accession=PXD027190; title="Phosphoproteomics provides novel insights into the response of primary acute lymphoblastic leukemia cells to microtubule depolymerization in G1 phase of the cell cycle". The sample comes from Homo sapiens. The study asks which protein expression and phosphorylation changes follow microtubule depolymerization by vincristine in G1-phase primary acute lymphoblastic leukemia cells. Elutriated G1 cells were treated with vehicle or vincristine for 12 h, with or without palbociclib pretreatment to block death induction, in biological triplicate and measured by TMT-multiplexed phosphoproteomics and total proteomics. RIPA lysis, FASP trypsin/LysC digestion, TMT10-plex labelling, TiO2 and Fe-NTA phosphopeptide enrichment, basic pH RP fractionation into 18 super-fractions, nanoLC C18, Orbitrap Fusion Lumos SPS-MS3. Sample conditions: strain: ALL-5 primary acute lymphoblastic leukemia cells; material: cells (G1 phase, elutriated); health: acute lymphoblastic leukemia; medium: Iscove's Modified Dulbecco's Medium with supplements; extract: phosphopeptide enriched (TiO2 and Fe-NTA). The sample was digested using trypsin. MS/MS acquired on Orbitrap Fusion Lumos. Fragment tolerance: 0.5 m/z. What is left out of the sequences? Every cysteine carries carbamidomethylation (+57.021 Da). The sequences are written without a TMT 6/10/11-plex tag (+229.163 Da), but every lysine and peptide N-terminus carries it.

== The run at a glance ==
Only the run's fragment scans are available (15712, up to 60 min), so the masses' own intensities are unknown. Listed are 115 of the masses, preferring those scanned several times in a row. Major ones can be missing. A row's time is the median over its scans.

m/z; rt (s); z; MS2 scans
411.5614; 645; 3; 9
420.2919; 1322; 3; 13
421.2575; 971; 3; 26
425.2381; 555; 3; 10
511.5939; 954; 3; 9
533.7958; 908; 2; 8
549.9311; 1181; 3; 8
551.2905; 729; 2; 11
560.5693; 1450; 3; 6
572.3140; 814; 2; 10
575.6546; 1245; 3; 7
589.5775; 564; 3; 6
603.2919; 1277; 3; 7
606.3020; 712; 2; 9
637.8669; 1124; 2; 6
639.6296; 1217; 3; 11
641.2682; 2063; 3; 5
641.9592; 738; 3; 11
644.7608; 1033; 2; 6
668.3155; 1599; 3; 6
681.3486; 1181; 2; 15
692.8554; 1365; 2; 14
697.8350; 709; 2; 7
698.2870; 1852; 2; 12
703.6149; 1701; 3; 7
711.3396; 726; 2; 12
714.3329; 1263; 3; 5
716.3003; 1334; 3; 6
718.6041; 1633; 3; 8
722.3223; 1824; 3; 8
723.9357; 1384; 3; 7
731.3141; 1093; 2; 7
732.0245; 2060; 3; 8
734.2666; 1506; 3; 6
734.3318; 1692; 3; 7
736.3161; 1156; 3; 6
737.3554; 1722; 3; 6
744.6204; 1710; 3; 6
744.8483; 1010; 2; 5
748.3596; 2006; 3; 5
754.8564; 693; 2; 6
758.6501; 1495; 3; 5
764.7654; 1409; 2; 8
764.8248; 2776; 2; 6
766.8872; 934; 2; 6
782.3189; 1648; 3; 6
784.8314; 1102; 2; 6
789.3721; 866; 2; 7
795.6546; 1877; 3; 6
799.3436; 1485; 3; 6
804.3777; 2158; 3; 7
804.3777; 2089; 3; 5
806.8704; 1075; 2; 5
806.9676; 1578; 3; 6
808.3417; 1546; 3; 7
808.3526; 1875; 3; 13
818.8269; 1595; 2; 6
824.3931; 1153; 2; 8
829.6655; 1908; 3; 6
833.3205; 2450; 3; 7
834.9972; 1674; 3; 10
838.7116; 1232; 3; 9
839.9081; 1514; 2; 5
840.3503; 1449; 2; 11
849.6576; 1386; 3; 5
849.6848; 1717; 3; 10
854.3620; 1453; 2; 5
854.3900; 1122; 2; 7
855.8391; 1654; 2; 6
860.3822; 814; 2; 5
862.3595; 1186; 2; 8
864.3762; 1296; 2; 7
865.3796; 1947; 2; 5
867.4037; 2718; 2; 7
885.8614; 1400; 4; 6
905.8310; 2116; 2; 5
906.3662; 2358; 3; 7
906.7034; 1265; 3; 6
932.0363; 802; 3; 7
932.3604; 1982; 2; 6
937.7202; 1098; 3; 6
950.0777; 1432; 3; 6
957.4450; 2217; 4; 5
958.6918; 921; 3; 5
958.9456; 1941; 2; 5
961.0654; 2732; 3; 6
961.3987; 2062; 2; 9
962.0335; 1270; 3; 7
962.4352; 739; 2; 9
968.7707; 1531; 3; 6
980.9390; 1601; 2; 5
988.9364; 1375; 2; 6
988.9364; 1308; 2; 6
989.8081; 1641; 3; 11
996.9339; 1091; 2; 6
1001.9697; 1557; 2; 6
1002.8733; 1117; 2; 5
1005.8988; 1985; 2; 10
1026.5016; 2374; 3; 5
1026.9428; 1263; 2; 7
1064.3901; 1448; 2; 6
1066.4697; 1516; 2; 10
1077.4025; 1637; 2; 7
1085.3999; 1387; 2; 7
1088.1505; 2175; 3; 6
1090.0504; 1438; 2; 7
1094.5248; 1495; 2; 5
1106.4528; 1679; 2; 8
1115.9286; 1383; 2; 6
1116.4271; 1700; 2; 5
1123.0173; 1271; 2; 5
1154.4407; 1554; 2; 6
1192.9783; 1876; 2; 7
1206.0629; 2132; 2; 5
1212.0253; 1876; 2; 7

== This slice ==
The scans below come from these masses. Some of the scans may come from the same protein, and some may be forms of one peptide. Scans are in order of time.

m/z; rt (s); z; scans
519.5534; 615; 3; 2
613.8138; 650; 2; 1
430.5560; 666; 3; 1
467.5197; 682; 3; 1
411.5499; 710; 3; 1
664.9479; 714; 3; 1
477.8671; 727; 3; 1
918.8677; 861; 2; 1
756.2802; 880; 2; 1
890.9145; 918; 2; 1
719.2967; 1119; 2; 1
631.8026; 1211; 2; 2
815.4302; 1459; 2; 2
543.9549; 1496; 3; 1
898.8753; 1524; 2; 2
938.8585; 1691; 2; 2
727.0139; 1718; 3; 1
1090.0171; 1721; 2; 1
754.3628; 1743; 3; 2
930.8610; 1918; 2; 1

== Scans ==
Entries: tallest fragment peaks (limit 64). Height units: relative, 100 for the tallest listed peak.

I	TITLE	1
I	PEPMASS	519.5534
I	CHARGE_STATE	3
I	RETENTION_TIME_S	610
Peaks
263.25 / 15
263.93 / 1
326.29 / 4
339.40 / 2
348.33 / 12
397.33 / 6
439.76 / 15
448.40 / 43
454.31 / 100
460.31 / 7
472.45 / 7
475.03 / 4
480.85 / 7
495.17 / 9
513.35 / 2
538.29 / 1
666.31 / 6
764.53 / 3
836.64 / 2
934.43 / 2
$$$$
Interpreted peaks: y4++ at 263.25, y6++ at 397.33, b4 at 764.53, y6-H3PO4++ at 348.33, b4-H3PO4 at 666.31, b6-H3PO4 at 934.43, a1 at 339.40, a2 at 454.31
Putative peptide: HDS[Phospho]DTS[Phospho]PPRR, very likely, 85%

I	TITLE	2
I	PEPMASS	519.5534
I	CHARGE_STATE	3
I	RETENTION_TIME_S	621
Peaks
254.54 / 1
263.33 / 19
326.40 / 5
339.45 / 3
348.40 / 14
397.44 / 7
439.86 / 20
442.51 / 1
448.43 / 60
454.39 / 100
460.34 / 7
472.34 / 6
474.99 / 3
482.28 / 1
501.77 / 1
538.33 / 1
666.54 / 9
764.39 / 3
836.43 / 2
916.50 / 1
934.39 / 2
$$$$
Interpreted peaks: y4++ at 263.33, b2 at 482.28, b4 at 764.39, y6-H3PO4++ at 348.40, b4-H3PO4 at 666.54, b6-H3PO4 at 934.39, a2 at 454.39
Putative peptide: HDS[Phospho]DTS[Phospho]PPRR, very likely, 85%

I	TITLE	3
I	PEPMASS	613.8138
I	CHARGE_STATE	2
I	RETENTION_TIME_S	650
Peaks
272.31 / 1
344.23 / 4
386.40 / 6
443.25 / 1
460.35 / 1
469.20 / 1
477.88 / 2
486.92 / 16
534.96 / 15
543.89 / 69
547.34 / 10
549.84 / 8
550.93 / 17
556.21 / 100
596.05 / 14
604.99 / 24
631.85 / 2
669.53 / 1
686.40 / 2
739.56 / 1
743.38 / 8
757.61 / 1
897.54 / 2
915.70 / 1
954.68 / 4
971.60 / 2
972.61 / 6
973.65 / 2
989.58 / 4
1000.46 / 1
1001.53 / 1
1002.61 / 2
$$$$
Interpreted peaks: b1 at 386.40, y7-H3PO4 at 686.40, y8-H3PO4 at 743.38, b7-H3PO4 at 897.54, b8-H3PO4 at 954.68, b8-H3PO4++ at 477.88, p-H2O++ at 604.99
Putative peptide: RGSLNAS[Phospho]GR, toss-up, 60% / RGS[Phospho]LNASGR, long shot, 30%
The fragments leave the site open.

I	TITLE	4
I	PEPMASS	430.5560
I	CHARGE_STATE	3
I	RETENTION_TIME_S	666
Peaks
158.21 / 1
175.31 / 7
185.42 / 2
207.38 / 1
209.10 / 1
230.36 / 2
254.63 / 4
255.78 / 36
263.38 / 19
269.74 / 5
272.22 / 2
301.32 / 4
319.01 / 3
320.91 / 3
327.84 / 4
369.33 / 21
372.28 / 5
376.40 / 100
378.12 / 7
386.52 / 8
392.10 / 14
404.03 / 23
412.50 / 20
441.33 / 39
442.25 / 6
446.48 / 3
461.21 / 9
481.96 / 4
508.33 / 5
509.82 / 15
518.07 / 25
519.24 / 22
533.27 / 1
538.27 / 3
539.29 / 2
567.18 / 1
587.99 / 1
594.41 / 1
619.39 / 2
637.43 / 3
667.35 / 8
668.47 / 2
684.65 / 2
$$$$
Interpreted peaks: y1 at 175.31, y2 at 272.22, y3 at 369.33, b2 at 404.03, b7++ at 461.21, b8++ at 509.82, a2 at 376.40
Putative peptide: SSDSDLSPPR, very likely, 95%

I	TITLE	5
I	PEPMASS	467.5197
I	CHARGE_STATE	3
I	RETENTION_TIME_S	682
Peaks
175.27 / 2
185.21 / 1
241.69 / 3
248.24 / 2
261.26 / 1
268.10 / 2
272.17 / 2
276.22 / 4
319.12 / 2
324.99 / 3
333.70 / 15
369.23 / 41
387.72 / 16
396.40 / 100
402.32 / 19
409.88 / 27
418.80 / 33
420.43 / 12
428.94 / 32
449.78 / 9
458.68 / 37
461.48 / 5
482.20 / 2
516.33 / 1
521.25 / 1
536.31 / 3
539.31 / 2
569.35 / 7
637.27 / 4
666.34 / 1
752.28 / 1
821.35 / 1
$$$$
Interpreted peaks: y2 at 272.17, y3 at 369.23, y4 at 536.31, y5 at 637.27, y6 at 752.28, b2 at 482.20, b2++ at 241.69, b3++ at 324.99, y5-H3PO4 at 539.31, y7-H3PO4 at 821.35, b3-H3PO4++ at 276.22, b4-H3PO4 at 666.34, b4-H3PO4++ at 333.70, p-H2O+++ at 461.48
Putative peptide: HDS[Phospho]DTS[Phospho]PPR, near certain, 98%

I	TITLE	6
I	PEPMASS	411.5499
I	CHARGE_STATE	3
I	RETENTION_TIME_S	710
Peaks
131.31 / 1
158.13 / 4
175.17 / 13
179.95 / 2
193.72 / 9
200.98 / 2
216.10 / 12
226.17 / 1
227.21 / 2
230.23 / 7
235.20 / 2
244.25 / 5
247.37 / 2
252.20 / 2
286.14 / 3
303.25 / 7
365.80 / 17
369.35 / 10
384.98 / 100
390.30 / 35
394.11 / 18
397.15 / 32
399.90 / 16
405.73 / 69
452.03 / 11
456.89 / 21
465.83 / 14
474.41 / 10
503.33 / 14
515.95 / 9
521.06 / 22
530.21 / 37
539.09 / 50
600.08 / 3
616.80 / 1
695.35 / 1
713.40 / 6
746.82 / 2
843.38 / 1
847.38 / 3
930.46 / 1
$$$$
Interpreted peaks: y1 at 175.17, y2 at 303.25, y3 at 390.30, y4 at 503.33, y6 at 847.38, b1++ at 193.72, b2++ at 244.25, b3++ at 365.80, b5 at 930.46, b5++ at 465.83, b6++ at 530.21, y1-NH3 at 158.13, y2-NH3 at 286.14, b3-NH3 at 713.40, b5-H2O++ at 456.89, b6-H2O++ at 521.06, p-H2O+++ at 405.73
Putative peptide: RTY[Phospho]LSQR, near certain, 98%

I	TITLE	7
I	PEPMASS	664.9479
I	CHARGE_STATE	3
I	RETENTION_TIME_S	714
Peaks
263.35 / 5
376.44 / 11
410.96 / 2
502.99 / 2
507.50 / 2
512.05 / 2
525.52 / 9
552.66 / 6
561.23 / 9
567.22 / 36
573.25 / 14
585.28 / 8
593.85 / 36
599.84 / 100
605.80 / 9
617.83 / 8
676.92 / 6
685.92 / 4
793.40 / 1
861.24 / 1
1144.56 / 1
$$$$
Interpreted peaks: y4 at 525.52, y4++ at 263.35, y6 at 793.40, b4++ at 376.44, y9-H3PO4 at 1144.56, b9-H3PO4++ at 685.92
Putative peptide: IRHDS[Phospho]S[Phospho]DTS[Phospho]PPRR, long shot, 35% / IRHDS[Phospho]SDT[Phospho]S[Phospho]PPRR, long shot, 25% / IRHDSS[Phospho]DT[Phospho]S[Phospho]PPRR, long shot, 20%
The fragments leave the site open.

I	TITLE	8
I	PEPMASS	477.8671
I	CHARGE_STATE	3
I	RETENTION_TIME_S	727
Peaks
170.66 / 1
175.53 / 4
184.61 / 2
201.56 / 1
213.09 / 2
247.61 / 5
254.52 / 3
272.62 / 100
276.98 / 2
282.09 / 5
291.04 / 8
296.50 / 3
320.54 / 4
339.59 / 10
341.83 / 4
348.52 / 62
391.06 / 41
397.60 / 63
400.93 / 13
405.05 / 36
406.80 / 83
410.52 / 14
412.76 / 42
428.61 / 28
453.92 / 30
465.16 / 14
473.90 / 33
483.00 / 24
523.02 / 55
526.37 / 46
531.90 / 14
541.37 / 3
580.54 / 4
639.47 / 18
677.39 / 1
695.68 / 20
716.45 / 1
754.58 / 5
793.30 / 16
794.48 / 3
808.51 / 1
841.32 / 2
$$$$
Interpreted peaks: y2 at 272.62, y4 at 526.37, y5 at 639.47, y5++ at 320.54, y6 at 754.58, b1++ at 184.61, b2++ at 213.09, b3++ at 296.50, b5 at 793.30, b5++ at 397.60, b6++ at 453.92, y5-H3PO4 at 541.37, b3-H3PO4++ at 247.61, b4-H3PO4++ at 291.04, b5-H3PO4++ at 348.52, b6-H3PO4 at 808.51, b6-H3PO4++ at 405.05, b8-H3PO4++ at 531.90, b4++ or a1 at 339.59, b5 iso1 at 794.48
Putative peptide: HGS[Phospho]SDISS[Phospho]PR, very likely, 85% / HGSS[Phospho]DISS[Phospho]PR, long shot, 10%
The fragments leave the site open.

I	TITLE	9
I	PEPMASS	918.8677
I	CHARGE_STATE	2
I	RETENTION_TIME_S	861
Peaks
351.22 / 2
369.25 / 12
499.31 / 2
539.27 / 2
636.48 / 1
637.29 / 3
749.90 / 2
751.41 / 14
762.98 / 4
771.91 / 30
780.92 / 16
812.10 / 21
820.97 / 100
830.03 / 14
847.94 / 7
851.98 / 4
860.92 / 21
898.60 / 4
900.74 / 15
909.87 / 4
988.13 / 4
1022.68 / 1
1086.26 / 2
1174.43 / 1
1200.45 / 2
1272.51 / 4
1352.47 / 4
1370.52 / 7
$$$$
Interpreted peaks: y3 at 369.25, y5 at 637.29, y8 at 1086.26, b2 at 499.31, b3 at 636.48, b4 at 751.41, b7 at 1200.45, y3-H2O at 351.22, y5-H3PO4 at 539.27, b9-H3PO4 at 1370.52, p-H2O++ at 909.87
Putative peptide: IRHDS[Phospho]S[Phospho]DTS[Phospho]PPR, very likely, 90%

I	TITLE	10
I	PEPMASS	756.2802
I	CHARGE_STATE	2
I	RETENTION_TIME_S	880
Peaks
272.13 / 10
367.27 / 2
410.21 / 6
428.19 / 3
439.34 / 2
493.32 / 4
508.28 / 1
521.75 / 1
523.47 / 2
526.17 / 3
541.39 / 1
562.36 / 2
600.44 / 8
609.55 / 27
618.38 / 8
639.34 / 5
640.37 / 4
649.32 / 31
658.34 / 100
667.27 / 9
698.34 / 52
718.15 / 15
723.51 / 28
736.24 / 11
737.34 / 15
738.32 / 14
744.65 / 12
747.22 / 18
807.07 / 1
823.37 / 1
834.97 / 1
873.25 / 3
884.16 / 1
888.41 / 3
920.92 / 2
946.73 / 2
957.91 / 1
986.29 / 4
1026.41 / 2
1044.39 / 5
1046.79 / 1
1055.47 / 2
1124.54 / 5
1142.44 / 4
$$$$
Relative to scan 8, the neutral mass is about 79.97 Da heavier. The peaks in common include scan 8's y2, y4 and y5. Moved by the same mass: that scan's b5 to 873.25.
Interpreted peaks: y2 at 272.13, y3 at 439.34, y4 at 526.17, y5 at 639.34, b5 at 873.25, b6 at 986.29, y4-H3PO4 at 428.19, y5-H3PO4 at 541.39, y6-H2O at 736.24, y6-NH3 at 737.34, y7-H3PO4 at 823.37, b3-H3PO4 at 493.32, b6-H3PO4 at 888.41, b7-H2O at 1055.47, b8-H3PO4 at 1142.44, p-H2O++ at 747.22
Putative peptide: HGS[Phospho]S[Phospho]DISS[Phospho]PR, very likely, 90% / HGS[Phospho]S[Phospho]DIS[Phospho]SPR, long shot, 5%
The fragments leave the site open.

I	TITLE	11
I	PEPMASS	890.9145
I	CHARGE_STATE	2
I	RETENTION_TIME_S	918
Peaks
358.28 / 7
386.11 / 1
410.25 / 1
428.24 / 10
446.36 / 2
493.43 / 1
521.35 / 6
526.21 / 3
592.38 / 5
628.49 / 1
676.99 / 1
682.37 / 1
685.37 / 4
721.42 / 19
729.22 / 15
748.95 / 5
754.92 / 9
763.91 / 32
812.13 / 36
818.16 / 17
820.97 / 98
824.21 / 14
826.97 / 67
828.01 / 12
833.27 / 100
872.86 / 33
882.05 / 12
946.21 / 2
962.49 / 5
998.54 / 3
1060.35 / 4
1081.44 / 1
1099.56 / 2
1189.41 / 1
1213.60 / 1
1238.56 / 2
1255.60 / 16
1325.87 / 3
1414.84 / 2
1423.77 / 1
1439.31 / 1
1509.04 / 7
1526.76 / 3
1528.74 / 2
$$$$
Interpreted peaks: y4 at 526.21, y5 at 682.37, y8 at 1060.35, b1 at 358.28, b2 at 521.35, b3 at 592.38, b4 at 721.42, b6 at 998.54, b7 at 1099.56, b8 at 1255.60, y4-H3PO4 at 428.24, y6-H3PO4 at 685.37, y8-H3PO4 at 962.49, b8-NH3 at 1238.56, b11-H3PO4++ at 754.92, a2 at 493.43, p-H2O++ at 882.05
Putative peptide: QYAENYTRPSS[Phospho]R, likely, 70% / QYAENYTRPS[Phospho]SR, long shot, 30%
The fragments leave the site open.

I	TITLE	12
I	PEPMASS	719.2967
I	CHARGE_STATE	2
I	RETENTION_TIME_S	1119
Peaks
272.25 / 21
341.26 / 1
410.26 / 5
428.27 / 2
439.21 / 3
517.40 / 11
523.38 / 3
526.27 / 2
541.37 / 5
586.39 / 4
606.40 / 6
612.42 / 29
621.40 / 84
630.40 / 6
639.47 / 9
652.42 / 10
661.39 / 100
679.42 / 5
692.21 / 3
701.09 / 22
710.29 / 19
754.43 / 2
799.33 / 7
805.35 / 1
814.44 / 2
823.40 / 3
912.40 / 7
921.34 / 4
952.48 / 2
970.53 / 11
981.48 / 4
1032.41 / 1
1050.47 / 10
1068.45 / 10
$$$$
Interpreted peaks: y2 at 272.25, y3 at 439.21, y4 at 526.27, y5 at 639.47, y6 at 754.43, y7 at 921.34, b3 at 517.40, b5 at 799.33, b6 at 912.40, y3-H3PO4 at 341.26, y4-H3PO4 at 428.27, y5-H3PO4 at 541.37, y7-H3PO4 at 823.40, b4-H3PO4 at 586.39, b6-H3PO4 at 814.44, b7-H2O at 981.48, b8-H3PO4 at 1068.45, p-H2O++ at 710.29
Putative peptide: ATDS[Phospho]DLSS[Phospho]PR, very likely, 95%

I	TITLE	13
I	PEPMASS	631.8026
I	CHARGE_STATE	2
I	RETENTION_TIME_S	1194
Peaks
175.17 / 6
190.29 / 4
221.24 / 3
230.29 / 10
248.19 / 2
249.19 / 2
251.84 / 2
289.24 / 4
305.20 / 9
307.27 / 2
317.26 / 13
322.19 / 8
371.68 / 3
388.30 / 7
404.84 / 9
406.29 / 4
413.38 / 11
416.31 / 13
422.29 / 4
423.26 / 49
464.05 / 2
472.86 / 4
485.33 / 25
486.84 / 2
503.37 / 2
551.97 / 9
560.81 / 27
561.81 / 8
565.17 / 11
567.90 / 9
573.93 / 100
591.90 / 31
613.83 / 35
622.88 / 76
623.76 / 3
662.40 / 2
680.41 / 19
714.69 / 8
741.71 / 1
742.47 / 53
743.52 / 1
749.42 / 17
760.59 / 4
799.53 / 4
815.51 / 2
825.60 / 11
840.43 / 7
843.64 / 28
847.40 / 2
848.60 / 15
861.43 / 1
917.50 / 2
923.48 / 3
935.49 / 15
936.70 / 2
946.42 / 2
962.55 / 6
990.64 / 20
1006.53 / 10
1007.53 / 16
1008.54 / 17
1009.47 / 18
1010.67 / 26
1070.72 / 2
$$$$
Interpreted peaks: y1 at 175.17, y2 at 322.19, y3 at 423.26, y5 at 680.41, y7 at 946.42, b1 at 317.26, b2 at 416.31, b5 at 840.43, y2-NH3 at 305.20, y3-NH3 at 406.29, y5-H2O at 662.40, y6-H3PO4 at 749.42, y7-H3PO4 at 848.60, b3-H3PO4 at 485.33, b3-H2O at 565.17, b5-H3PO4 at 742.47, b6-H3PO4 at 843.64, b6-H2O at 923.48, b7-H3PO4 at 990.64, a1 at 289.24, a2 at 388.30, p-H2O++ at 622.88, b5-H3PO4 iso1 at 743.52
Putative peptide: SVS[Phospho]QETFR, near certain, 99%

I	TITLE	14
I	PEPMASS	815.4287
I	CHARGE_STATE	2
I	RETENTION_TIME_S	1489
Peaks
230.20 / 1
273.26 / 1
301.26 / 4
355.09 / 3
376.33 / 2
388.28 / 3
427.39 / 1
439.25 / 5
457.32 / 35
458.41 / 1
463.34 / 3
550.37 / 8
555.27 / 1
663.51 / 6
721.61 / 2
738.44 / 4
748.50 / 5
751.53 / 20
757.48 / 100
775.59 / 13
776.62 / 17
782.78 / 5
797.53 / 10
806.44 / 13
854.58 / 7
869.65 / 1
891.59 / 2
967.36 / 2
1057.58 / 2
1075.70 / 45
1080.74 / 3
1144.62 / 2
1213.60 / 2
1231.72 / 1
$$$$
Interpreted peaks: y1 at 376.33, y2 at 463.34, y3 at 550.37, y4 at 663.51, y5 at 776.62, y6 at 891.59, y8 at 1075.70, b1 at 301.26, b2 at 388.28, b3 at 555.27, b6 at 854.58, b8 at 1080.74, y8-H2O at 1057.58, y9-H3PO4 at 1144.62, y10-H3PO4 at 1231.72, b3-H3PO4 at 457.32, b7-H3PO4 at 869.65, a1 at 273.26, p-H2O++ at 806.44, b3-H3PO4 iso1 at 458.41
Putative peptide: ASS[Phospho]PSDIISSK, very likely, 95%

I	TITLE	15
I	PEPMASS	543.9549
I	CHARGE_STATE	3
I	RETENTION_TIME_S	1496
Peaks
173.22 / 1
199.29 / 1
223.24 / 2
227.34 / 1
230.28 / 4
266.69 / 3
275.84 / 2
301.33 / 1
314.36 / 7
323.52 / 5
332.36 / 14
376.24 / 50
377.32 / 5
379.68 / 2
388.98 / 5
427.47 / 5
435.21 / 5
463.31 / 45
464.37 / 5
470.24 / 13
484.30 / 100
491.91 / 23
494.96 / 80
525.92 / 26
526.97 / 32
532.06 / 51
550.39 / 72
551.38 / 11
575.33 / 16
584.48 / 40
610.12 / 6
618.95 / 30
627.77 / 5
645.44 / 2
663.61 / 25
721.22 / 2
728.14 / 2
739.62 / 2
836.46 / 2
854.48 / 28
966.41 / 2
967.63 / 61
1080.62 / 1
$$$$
The same neutral mass as scan 14, at another charge and at about the same time. The peaks in common include that scan's b1, b6, b8, y1, y2, y3 and y4.
Interpreted peaks: y1 at 376.24, y2 at 463.31, y3 at 550.39, y4 at 663.61, y4++ at 332.36, y5++ at 388.98, b1 at 301.33, b6 at 854.48, b7 at 967.63, b7++ at 484.30, b8 at 1080.62, b9++ at 584.48, b10++ at 627.77, b7-H3PO4++ at 435.21, b8-H3PO4++ at 491.91, b8-H2O++ at 532.06, b9-H2O++ at 575.33, b10-H2O++ at 618.95, y1 iso1 at 377.32, y2 iso1 at 464.37, y3 iso1 at 551.38
Putative peptide: ASS[Phospho]PSDIISSK, likely, 70% / AS[Phospho]SPSDIISSK, long shot, 25%
The fragments leave the site open.

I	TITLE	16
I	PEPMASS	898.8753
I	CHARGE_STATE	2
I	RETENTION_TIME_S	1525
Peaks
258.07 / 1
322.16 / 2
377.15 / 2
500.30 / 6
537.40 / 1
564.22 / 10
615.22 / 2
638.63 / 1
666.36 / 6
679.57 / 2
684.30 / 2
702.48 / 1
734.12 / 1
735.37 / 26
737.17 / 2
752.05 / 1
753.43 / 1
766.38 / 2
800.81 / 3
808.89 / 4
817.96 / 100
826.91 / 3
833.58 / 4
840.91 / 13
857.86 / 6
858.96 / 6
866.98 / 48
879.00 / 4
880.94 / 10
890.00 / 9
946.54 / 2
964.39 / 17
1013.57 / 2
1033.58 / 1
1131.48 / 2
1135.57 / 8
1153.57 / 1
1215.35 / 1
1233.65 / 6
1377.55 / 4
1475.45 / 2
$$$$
Interpreted peaks: y2 at 322.16, y4 at 564.22, y5 at 679.57, y6 at 766.38, y7 at 866.98, y8 at 964.39, b3 at 666.36, b4 at 833.58, b8 at 1233.65, b10 at 1475.45, y9-H3PO4 at 1033.58, b4-H3PO4 at 735.37, b8-H3PO4 at 1135.57, b10-H3PO4 at 1377.55, p-H2O++ at 890.00
Putative peptide: FCES[Phospho]PTSDLEM[Oxidation]R, near certain, 99%

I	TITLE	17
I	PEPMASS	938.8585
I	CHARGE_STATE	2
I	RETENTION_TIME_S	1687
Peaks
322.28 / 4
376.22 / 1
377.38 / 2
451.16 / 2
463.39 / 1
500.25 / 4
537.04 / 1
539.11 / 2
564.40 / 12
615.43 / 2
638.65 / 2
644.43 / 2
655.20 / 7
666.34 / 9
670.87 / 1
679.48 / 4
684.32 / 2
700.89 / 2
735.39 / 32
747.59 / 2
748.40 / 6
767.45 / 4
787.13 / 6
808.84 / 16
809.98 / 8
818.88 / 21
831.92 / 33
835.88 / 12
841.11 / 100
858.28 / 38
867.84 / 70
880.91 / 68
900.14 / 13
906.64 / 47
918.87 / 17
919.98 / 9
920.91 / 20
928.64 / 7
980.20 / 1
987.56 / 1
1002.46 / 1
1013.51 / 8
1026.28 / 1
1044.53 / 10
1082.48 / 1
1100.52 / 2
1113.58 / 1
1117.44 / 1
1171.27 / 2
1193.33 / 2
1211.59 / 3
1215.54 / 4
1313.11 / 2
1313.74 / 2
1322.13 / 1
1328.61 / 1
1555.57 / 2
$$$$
Compared with scan 16, the neutral mass is about 79.97 Da heavier. The peaks in common include scan 16's b3, y2, y4 and y5. Shifted by that mass: that scan's b8 to 1313.74, y8 to 1044.53.
Interpreted peaks: y2 at 322.28, y4 at 564.40, y5 at 679.48, y8 at 1044.53, y9 at 1211.59, b1 at 377.38, b3 at 666.34, b8 at 1313.74, y6-H3PO4 at 748.40, y9-H3PO4 at 1113.58, b4-H3PO4 at 735.39, b6-H2O at 1013.51, b7-H3PO4 at 1100.52, b8-H3PO4 at 1215.54, b9-H3PO4 at 1328.61
Putative peptide: FCES[Phospho]PTS[Phospho]DLEM[Oxidation]R, likely, 70% / FCES[Phospho]PT[Phospho]SDLEM[Oxidation]R, long shot, 25%
The fragments leave the site open.

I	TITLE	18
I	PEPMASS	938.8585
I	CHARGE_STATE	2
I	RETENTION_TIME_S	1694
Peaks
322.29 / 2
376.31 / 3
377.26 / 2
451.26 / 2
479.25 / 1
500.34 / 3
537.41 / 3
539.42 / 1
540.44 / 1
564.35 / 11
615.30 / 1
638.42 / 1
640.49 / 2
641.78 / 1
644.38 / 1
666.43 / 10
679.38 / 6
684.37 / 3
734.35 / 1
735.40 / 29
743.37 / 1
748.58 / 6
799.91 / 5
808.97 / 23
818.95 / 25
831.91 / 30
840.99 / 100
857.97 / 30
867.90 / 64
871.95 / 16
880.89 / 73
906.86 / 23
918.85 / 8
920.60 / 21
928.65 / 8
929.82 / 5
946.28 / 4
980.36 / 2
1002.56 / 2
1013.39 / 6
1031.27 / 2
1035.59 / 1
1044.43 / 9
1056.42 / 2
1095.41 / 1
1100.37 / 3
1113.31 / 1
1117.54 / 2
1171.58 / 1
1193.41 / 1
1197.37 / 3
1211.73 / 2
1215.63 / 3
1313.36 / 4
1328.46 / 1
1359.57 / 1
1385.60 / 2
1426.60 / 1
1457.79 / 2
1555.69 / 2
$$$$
Compared with scan 16, this peptide measures about 79.97 Da heavier. Recurring here: that scan's b3, y2, y4 and y5. Shifted by that mass: that scan's b8 to 1313.36, b10 to 1555.69, y8 to 1044.43.
Interpreted peaks: y2 at 322.29, y3 at 451.26, y4 at 564.35, y5 at 679.38, y8 at 1044.43, b1 at 377.26, b2 at 537.41, b3 at 666.43, b8 at 1313.36, b9 at 1426.60, b10 at 1555.69, y6-H3PO4 at 748.58, b4-H3PO4 at 735.40, b6-H2O at 1013.39, b7-H3PO4 at 1100.37, b8-H3PO4 at 1215.63, a3 at 638.42
Putative peptide: FCES[Phospho]PTS[Phospho]DLEM[Oxidation]R, very likely, 90% / FCES[Phospho]PT[Phospho]SDLEM[Oxidation]R, long shot, 10%
The fragments leave the site open.

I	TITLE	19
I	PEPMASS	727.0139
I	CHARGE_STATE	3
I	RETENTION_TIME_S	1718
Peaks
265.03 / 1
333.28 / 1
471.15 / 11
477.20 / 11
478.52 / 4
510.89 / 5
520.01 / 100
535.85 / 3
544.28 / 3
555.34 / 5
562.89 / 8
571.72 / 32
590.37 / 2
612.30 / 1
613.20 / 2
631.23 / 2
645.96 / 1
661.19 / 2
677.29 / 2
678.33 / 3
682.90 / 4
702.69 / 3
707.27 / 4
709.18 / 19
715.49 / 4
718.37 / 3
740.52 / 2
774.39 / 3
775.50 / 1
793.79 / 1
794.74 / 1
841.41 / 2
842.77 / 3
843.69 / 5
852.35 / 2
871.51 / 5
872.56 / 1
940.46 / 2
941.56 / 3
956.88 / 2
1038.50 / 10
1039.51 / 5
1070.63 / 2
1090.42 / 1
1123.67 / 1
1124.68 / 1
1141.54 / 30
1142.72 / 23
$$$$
Interpreted peaks: y5 at 477.20, y7 at 677.29, y8 at 774.39, y9++ at 471.15, y10 at 1038.50, y10++ at 520.01, y11++ at 555.34, b5 at 841.41, b8 at 1141.54, b8++ at 571.72, y10-H3PO4 at 940.46, y10-H2O++ at 510.89, b14-H2O++ at 871.51, y8 iso1 at 775.50, y10 iso1 at 1039.51, b8 iso1 at 1142.72
Putative peptide: VYTFTDNAPS[Phospho]PSIGSASR, near certain, 98%

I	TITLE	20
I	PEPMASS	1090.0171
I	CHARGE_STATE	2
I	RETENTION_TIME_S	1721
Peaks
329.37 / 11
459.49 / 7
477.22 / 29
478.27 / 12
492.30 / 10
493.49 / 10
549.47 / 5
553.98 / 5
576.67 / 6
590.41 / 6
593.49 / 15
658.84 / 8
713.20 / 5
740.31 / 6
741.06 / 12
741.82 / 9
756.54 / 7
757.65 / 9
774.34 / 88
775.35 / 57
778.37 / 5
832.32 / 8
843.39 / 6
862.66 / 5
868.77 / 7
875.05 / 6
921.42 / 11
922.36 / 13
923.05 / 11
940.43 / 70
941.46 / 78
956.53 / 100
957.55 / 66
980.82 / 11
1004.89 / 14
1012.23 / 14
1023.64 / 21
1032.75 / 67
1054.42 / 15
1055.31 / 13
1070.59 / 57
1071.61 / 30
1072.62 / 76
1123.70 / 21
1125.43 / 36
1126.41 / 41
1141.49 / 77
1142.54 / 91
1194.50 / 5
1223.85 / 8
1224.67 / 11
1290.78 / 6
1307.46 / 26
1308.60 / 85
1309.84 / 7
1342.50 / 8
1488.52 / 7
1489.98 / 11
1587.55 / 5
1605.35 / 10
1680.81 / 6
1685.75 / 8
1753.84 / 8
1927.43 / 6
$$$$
The same neutral mass as scan 19, at another charge and at about the same time. The peaks in common include that scan's b8, y5 and y8.
Interpreted peaks: y5 at 477.22, y6 at 590.41, y8 at 774.34, y9 at 941.46, b1 at 329.37, b2 at 492.30, b3 at 593.49, b4 at 740.31, b6 at 956.53, b7 at 1070.59, b8 at 1141.49, y8-H2O at 756.54, y9-H3PO4 at 843.39, y10-H3PO4 at 940.43, y12-H3PO4 at 1125.43, y15-H3PO4 at 1488.52, b8-H2O at 1123.70, b10-H3PO4 at 1307.46, b13-NH3 at 1685.75, y5 iso1 at 478.27, y8 iso1 at 775.35, b6 iso1 at 957.55, b7 iso1 at 1071.61
Putative peptide: VYTFTDNAPS[Phospho]PSIGSASR, near certain, 98%

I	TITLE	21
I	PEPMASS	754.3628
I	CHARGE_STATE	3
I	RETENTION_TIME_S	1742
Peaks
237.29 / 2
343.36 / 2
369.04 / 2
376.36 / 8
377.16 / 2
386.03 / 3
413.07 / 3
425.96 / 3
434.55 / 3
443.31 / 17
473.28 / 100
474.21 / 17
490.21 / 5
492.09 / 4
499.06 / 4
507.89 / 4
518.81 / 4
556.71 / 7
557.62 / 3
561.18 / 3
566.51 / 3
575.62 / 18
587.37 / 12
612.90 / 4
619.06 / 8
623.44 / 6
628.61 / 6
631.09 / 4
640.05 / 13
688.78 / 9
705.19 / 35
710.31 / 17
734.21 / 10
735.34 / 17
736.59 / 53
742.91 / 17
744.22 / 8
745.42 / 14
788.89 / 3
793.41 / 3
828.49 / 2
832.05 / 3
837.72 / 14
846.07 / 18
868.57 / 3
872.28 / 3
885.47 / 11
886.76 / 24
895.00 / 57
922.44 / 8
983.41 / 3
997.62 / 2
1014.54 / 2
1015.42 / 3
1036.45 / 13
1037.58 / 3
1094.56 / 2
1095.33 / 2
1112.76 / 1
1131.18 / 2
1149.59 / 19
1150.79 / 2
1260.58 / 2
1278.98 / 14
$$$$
Interpreted peaks: y1 at 376.36, y2 at 473.28, y3 at 587.37, y5 at 868.57, y6 at 983.41, y7++ at 556.71, y13++ at 886.76, b1 at 343.36, b2 at 490.21, b5 at 793.41, b6 at 922.44, b7 at 1036.45, b7++ at 518.81, b8 at 1149.59, b8++ at 575.62, b9++ at 640.05, b13++ at 895.00, y6-H3PO4 at 885.47, y6-H3PO4++ at 443.31, y7-H3PO4 at 1014.54, y7-H3PO4++ at 507.89, b12-H3PO4++ at 788.89, b13-H3PO4++ at 846.07, b10-H2O++ or b10-NH3++ at 688.78, b12++ or y13-H3PO4++ at 837.72, y2 iso1 at 474.21, b7 iso1 at 1037.58
Putative peptide: LFESSENIEDS[Phospho]NNPK, near certain, 99%

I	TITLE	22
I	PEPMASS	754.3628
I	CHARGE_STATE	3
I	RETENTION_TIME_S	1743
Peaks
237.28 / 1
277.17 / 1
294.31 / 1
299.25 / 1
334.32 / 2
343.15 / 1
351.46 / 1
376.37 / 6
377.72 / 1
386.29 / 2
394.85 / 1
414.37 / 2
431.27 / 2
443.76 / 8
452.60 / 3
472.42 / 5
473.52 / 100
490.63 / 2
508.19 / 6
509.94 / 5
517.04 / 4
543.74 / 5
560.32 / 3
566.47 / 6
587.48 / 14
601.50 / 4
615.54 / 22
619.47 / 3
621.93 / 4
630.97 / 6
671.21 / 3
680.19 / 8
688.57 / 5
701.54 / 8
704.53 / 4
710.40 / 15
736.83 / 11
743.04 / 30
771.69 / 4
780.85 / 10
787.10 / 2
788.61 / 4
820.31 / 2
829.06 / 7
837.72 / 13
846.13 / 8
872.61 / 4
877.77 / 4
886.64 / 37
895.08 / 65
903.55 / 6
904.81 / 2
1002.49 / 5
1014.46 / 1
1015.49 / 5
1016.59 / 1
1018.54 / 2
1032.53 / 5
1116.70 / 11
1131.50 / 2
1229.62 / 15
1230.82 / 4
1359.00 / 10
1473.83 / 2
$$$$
The same precursor as scan 21 and at about the same time. A modification may sit on another residue here, which would move the fragments between the two sites. Shared peaks include scan 21's b13++, y1, y2, y3 and y13++.
Interpreted peaks: y1 at 376.37, y2 at 473.52, y3 at 587.48, y4 at 701.54, y5 at 788.61, y6 at 903.55, y7 at 1032.53, y7++ at 517.04, y13++ at 886.64, b3 at 619.47, b6 at 1002.49, b7 at 1116.70, b8 at 1229.62, b8++ at 615.54, b10 at 1473.83, b11++ at 780.85, b13++ at 895.08, b2-H2O at 472.42, b3-H2O at 601.50, b7-H3PO4 at 1018.54, b7-H3PO4++ at 509.94, b8-H3PO4++ at 566.47, b12-H2O++ at 829.06, b13-H3PO4++ at 846.13, y13-H3PO4++ or b12++ at 837.72, b8 iso1 at 1230.82
Putative peptide: LFES[Phospho]SENIEDSNNPK, likely, 65% / LFESS[Phospho]ENIEDSNNPK, long shot, 30%
The fragments leave the site open.

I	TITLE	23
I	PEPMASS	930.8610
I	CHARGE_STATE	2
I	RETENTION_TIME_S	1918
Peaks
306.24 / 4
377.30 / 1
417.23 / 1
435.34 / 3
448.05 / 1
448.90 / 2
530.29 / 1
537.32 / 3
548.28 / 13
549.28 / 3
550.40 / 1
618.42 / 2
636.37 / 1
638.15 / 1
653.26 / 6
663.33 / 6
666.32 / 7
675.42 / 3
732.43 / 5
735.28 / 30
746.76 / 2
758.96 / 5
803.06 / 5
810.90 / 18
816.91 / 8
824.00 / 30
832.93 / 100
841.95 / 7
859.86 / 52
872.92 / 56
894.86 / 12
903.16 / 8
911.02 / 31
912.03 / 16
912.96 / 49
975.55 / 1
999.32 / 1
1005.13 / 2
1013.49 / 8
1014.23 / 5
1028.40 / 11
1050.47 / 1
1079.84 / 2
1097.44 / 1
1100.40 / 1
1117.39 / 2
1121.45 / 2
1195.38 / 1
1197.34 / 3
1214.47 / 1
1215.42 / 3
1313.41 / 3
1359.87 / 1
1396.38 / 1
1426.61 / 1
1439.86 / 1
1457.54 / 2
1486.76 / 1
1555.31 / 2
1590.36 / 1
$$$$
Compared with scan 18, this peptide measures about 16.00 Da lighter. Recurring here: scan 18's b2, b3 and b8. Moved by the same mass: scan 18's y2 to 306.24, y3 to 435.34, y4 to 548.28, y5 to 663.33, y8 to 1028.40.
Interpreted peaks: y2 at 306.24, y3 at 435.34, y4 at 548.28, y5 at 663.33, y8 at 1028.40, b2 at 537.32, b3 at 666.32, b8 at 1313.41, y6-H3PO4 at 732.43, y9-H3PO4 at 1097.44, b4-H3PO4 at 735.28, b6-H2O at 1013.49, b7-H3PO4 at 1100.40, b8-H3PO4 at 1215.42, b10-H3PO4 at 1457.54
Putative peptide: FCES[Phospho]PTS[Phospho]DLEMR, toss-up, 60% / FCES[Phospho]PT[Phospho]SDLEMR, long shot, 35%
The fragments leave the site open.

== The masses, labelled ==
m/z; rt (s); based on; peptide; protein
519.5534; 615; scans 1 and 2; HDS[Phospho]DTS[Phospho]PPRR; BUD13
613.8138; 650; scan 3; RGSLNAS[Phospho]GR (site uncertain); ZNF608
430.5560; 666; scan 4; SSDSDLSPPR; BUD13
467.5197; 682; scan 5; HDS[Phospho]DTS[Phospho]PPR; BUD13
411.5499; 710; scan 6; RTY[Phospho]LSQR; CBLL1
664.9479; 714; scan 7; IRHDS[Phospho]S[Phospho]DTS[Phospho]PPRR (site uncertain); BUD13
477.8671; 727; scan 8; HGS[Phospho]SDISS[Phospho]PR (site uncertain); BUD13
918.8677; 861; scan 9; IRHDS[Phospho]S[Phospho]DTS[Phospho]PPR; BUD13
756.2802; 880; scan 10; HGS[Phospho]S[Phospho]DISS[Phospho]PR (site uncertain); BUD13
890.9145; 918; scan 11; QYAENYTRPSS[Phospho]R (site uncertain); LRRFIP2
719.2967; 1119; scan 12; ATDS[Phospho]DLSS[Phospho]PR; BUD13
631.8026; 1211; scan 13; SVS[Phospho]QETFR; CBLL1
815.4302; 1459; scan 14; ASS[Phospho]PSDIISSK; ZNF608
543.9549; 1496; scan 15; ASS[Phospho]PSDIISSK (site uncertain); ZNF608
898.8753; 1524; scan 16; FCES[Phospho]PTSDLEM[Oxidation]R; ZNF608
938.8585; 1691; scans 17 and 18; FCES[Phospho]PTS[Phospho]DLEM[Oxidation]R (site uncertain); ZNF608
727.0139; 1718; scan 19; VYTFTDNAPS[Phospho]PSIGSASR; ZNF608
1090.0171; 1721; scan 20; VYTFTDNAPS[Phospho]PSIGSASR; ZNF608
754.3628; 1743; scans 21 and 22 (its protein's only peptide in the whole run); LFESSENIEDS[Phospho]NNPK; EVI2B (rests on one peptide)
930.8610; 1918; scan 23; FCES[Phospho]PTS[Phospho]DLEMR (site uncertain); ZNF608

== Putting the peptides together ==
- Scans 1, 2, 4, 5, 7, 8, 9, 10 and 12: 7 peptides of BUD13 homolog (BUD13, Q9BRD0). These scans cover residues 170-192, 233-242, 351-360 and 385-394 of its 619 residues.
- Scans 3, 14, 15, 16, 17, 18, 19, 20 and 23: 4 peptides of Zinc finger protein 608 (ZNF608, Q9ULD9). These scans cover residues 418-429, 471-479, 886-903 and 962-972 of its 1512 residues.
- Scans 6 and 13: 2 peptides of E3 ubiquitin-protein ligase Hakai (CBLL1, Q75N03). These scans cover residues 174-180 and 276-283 of its 491 residues.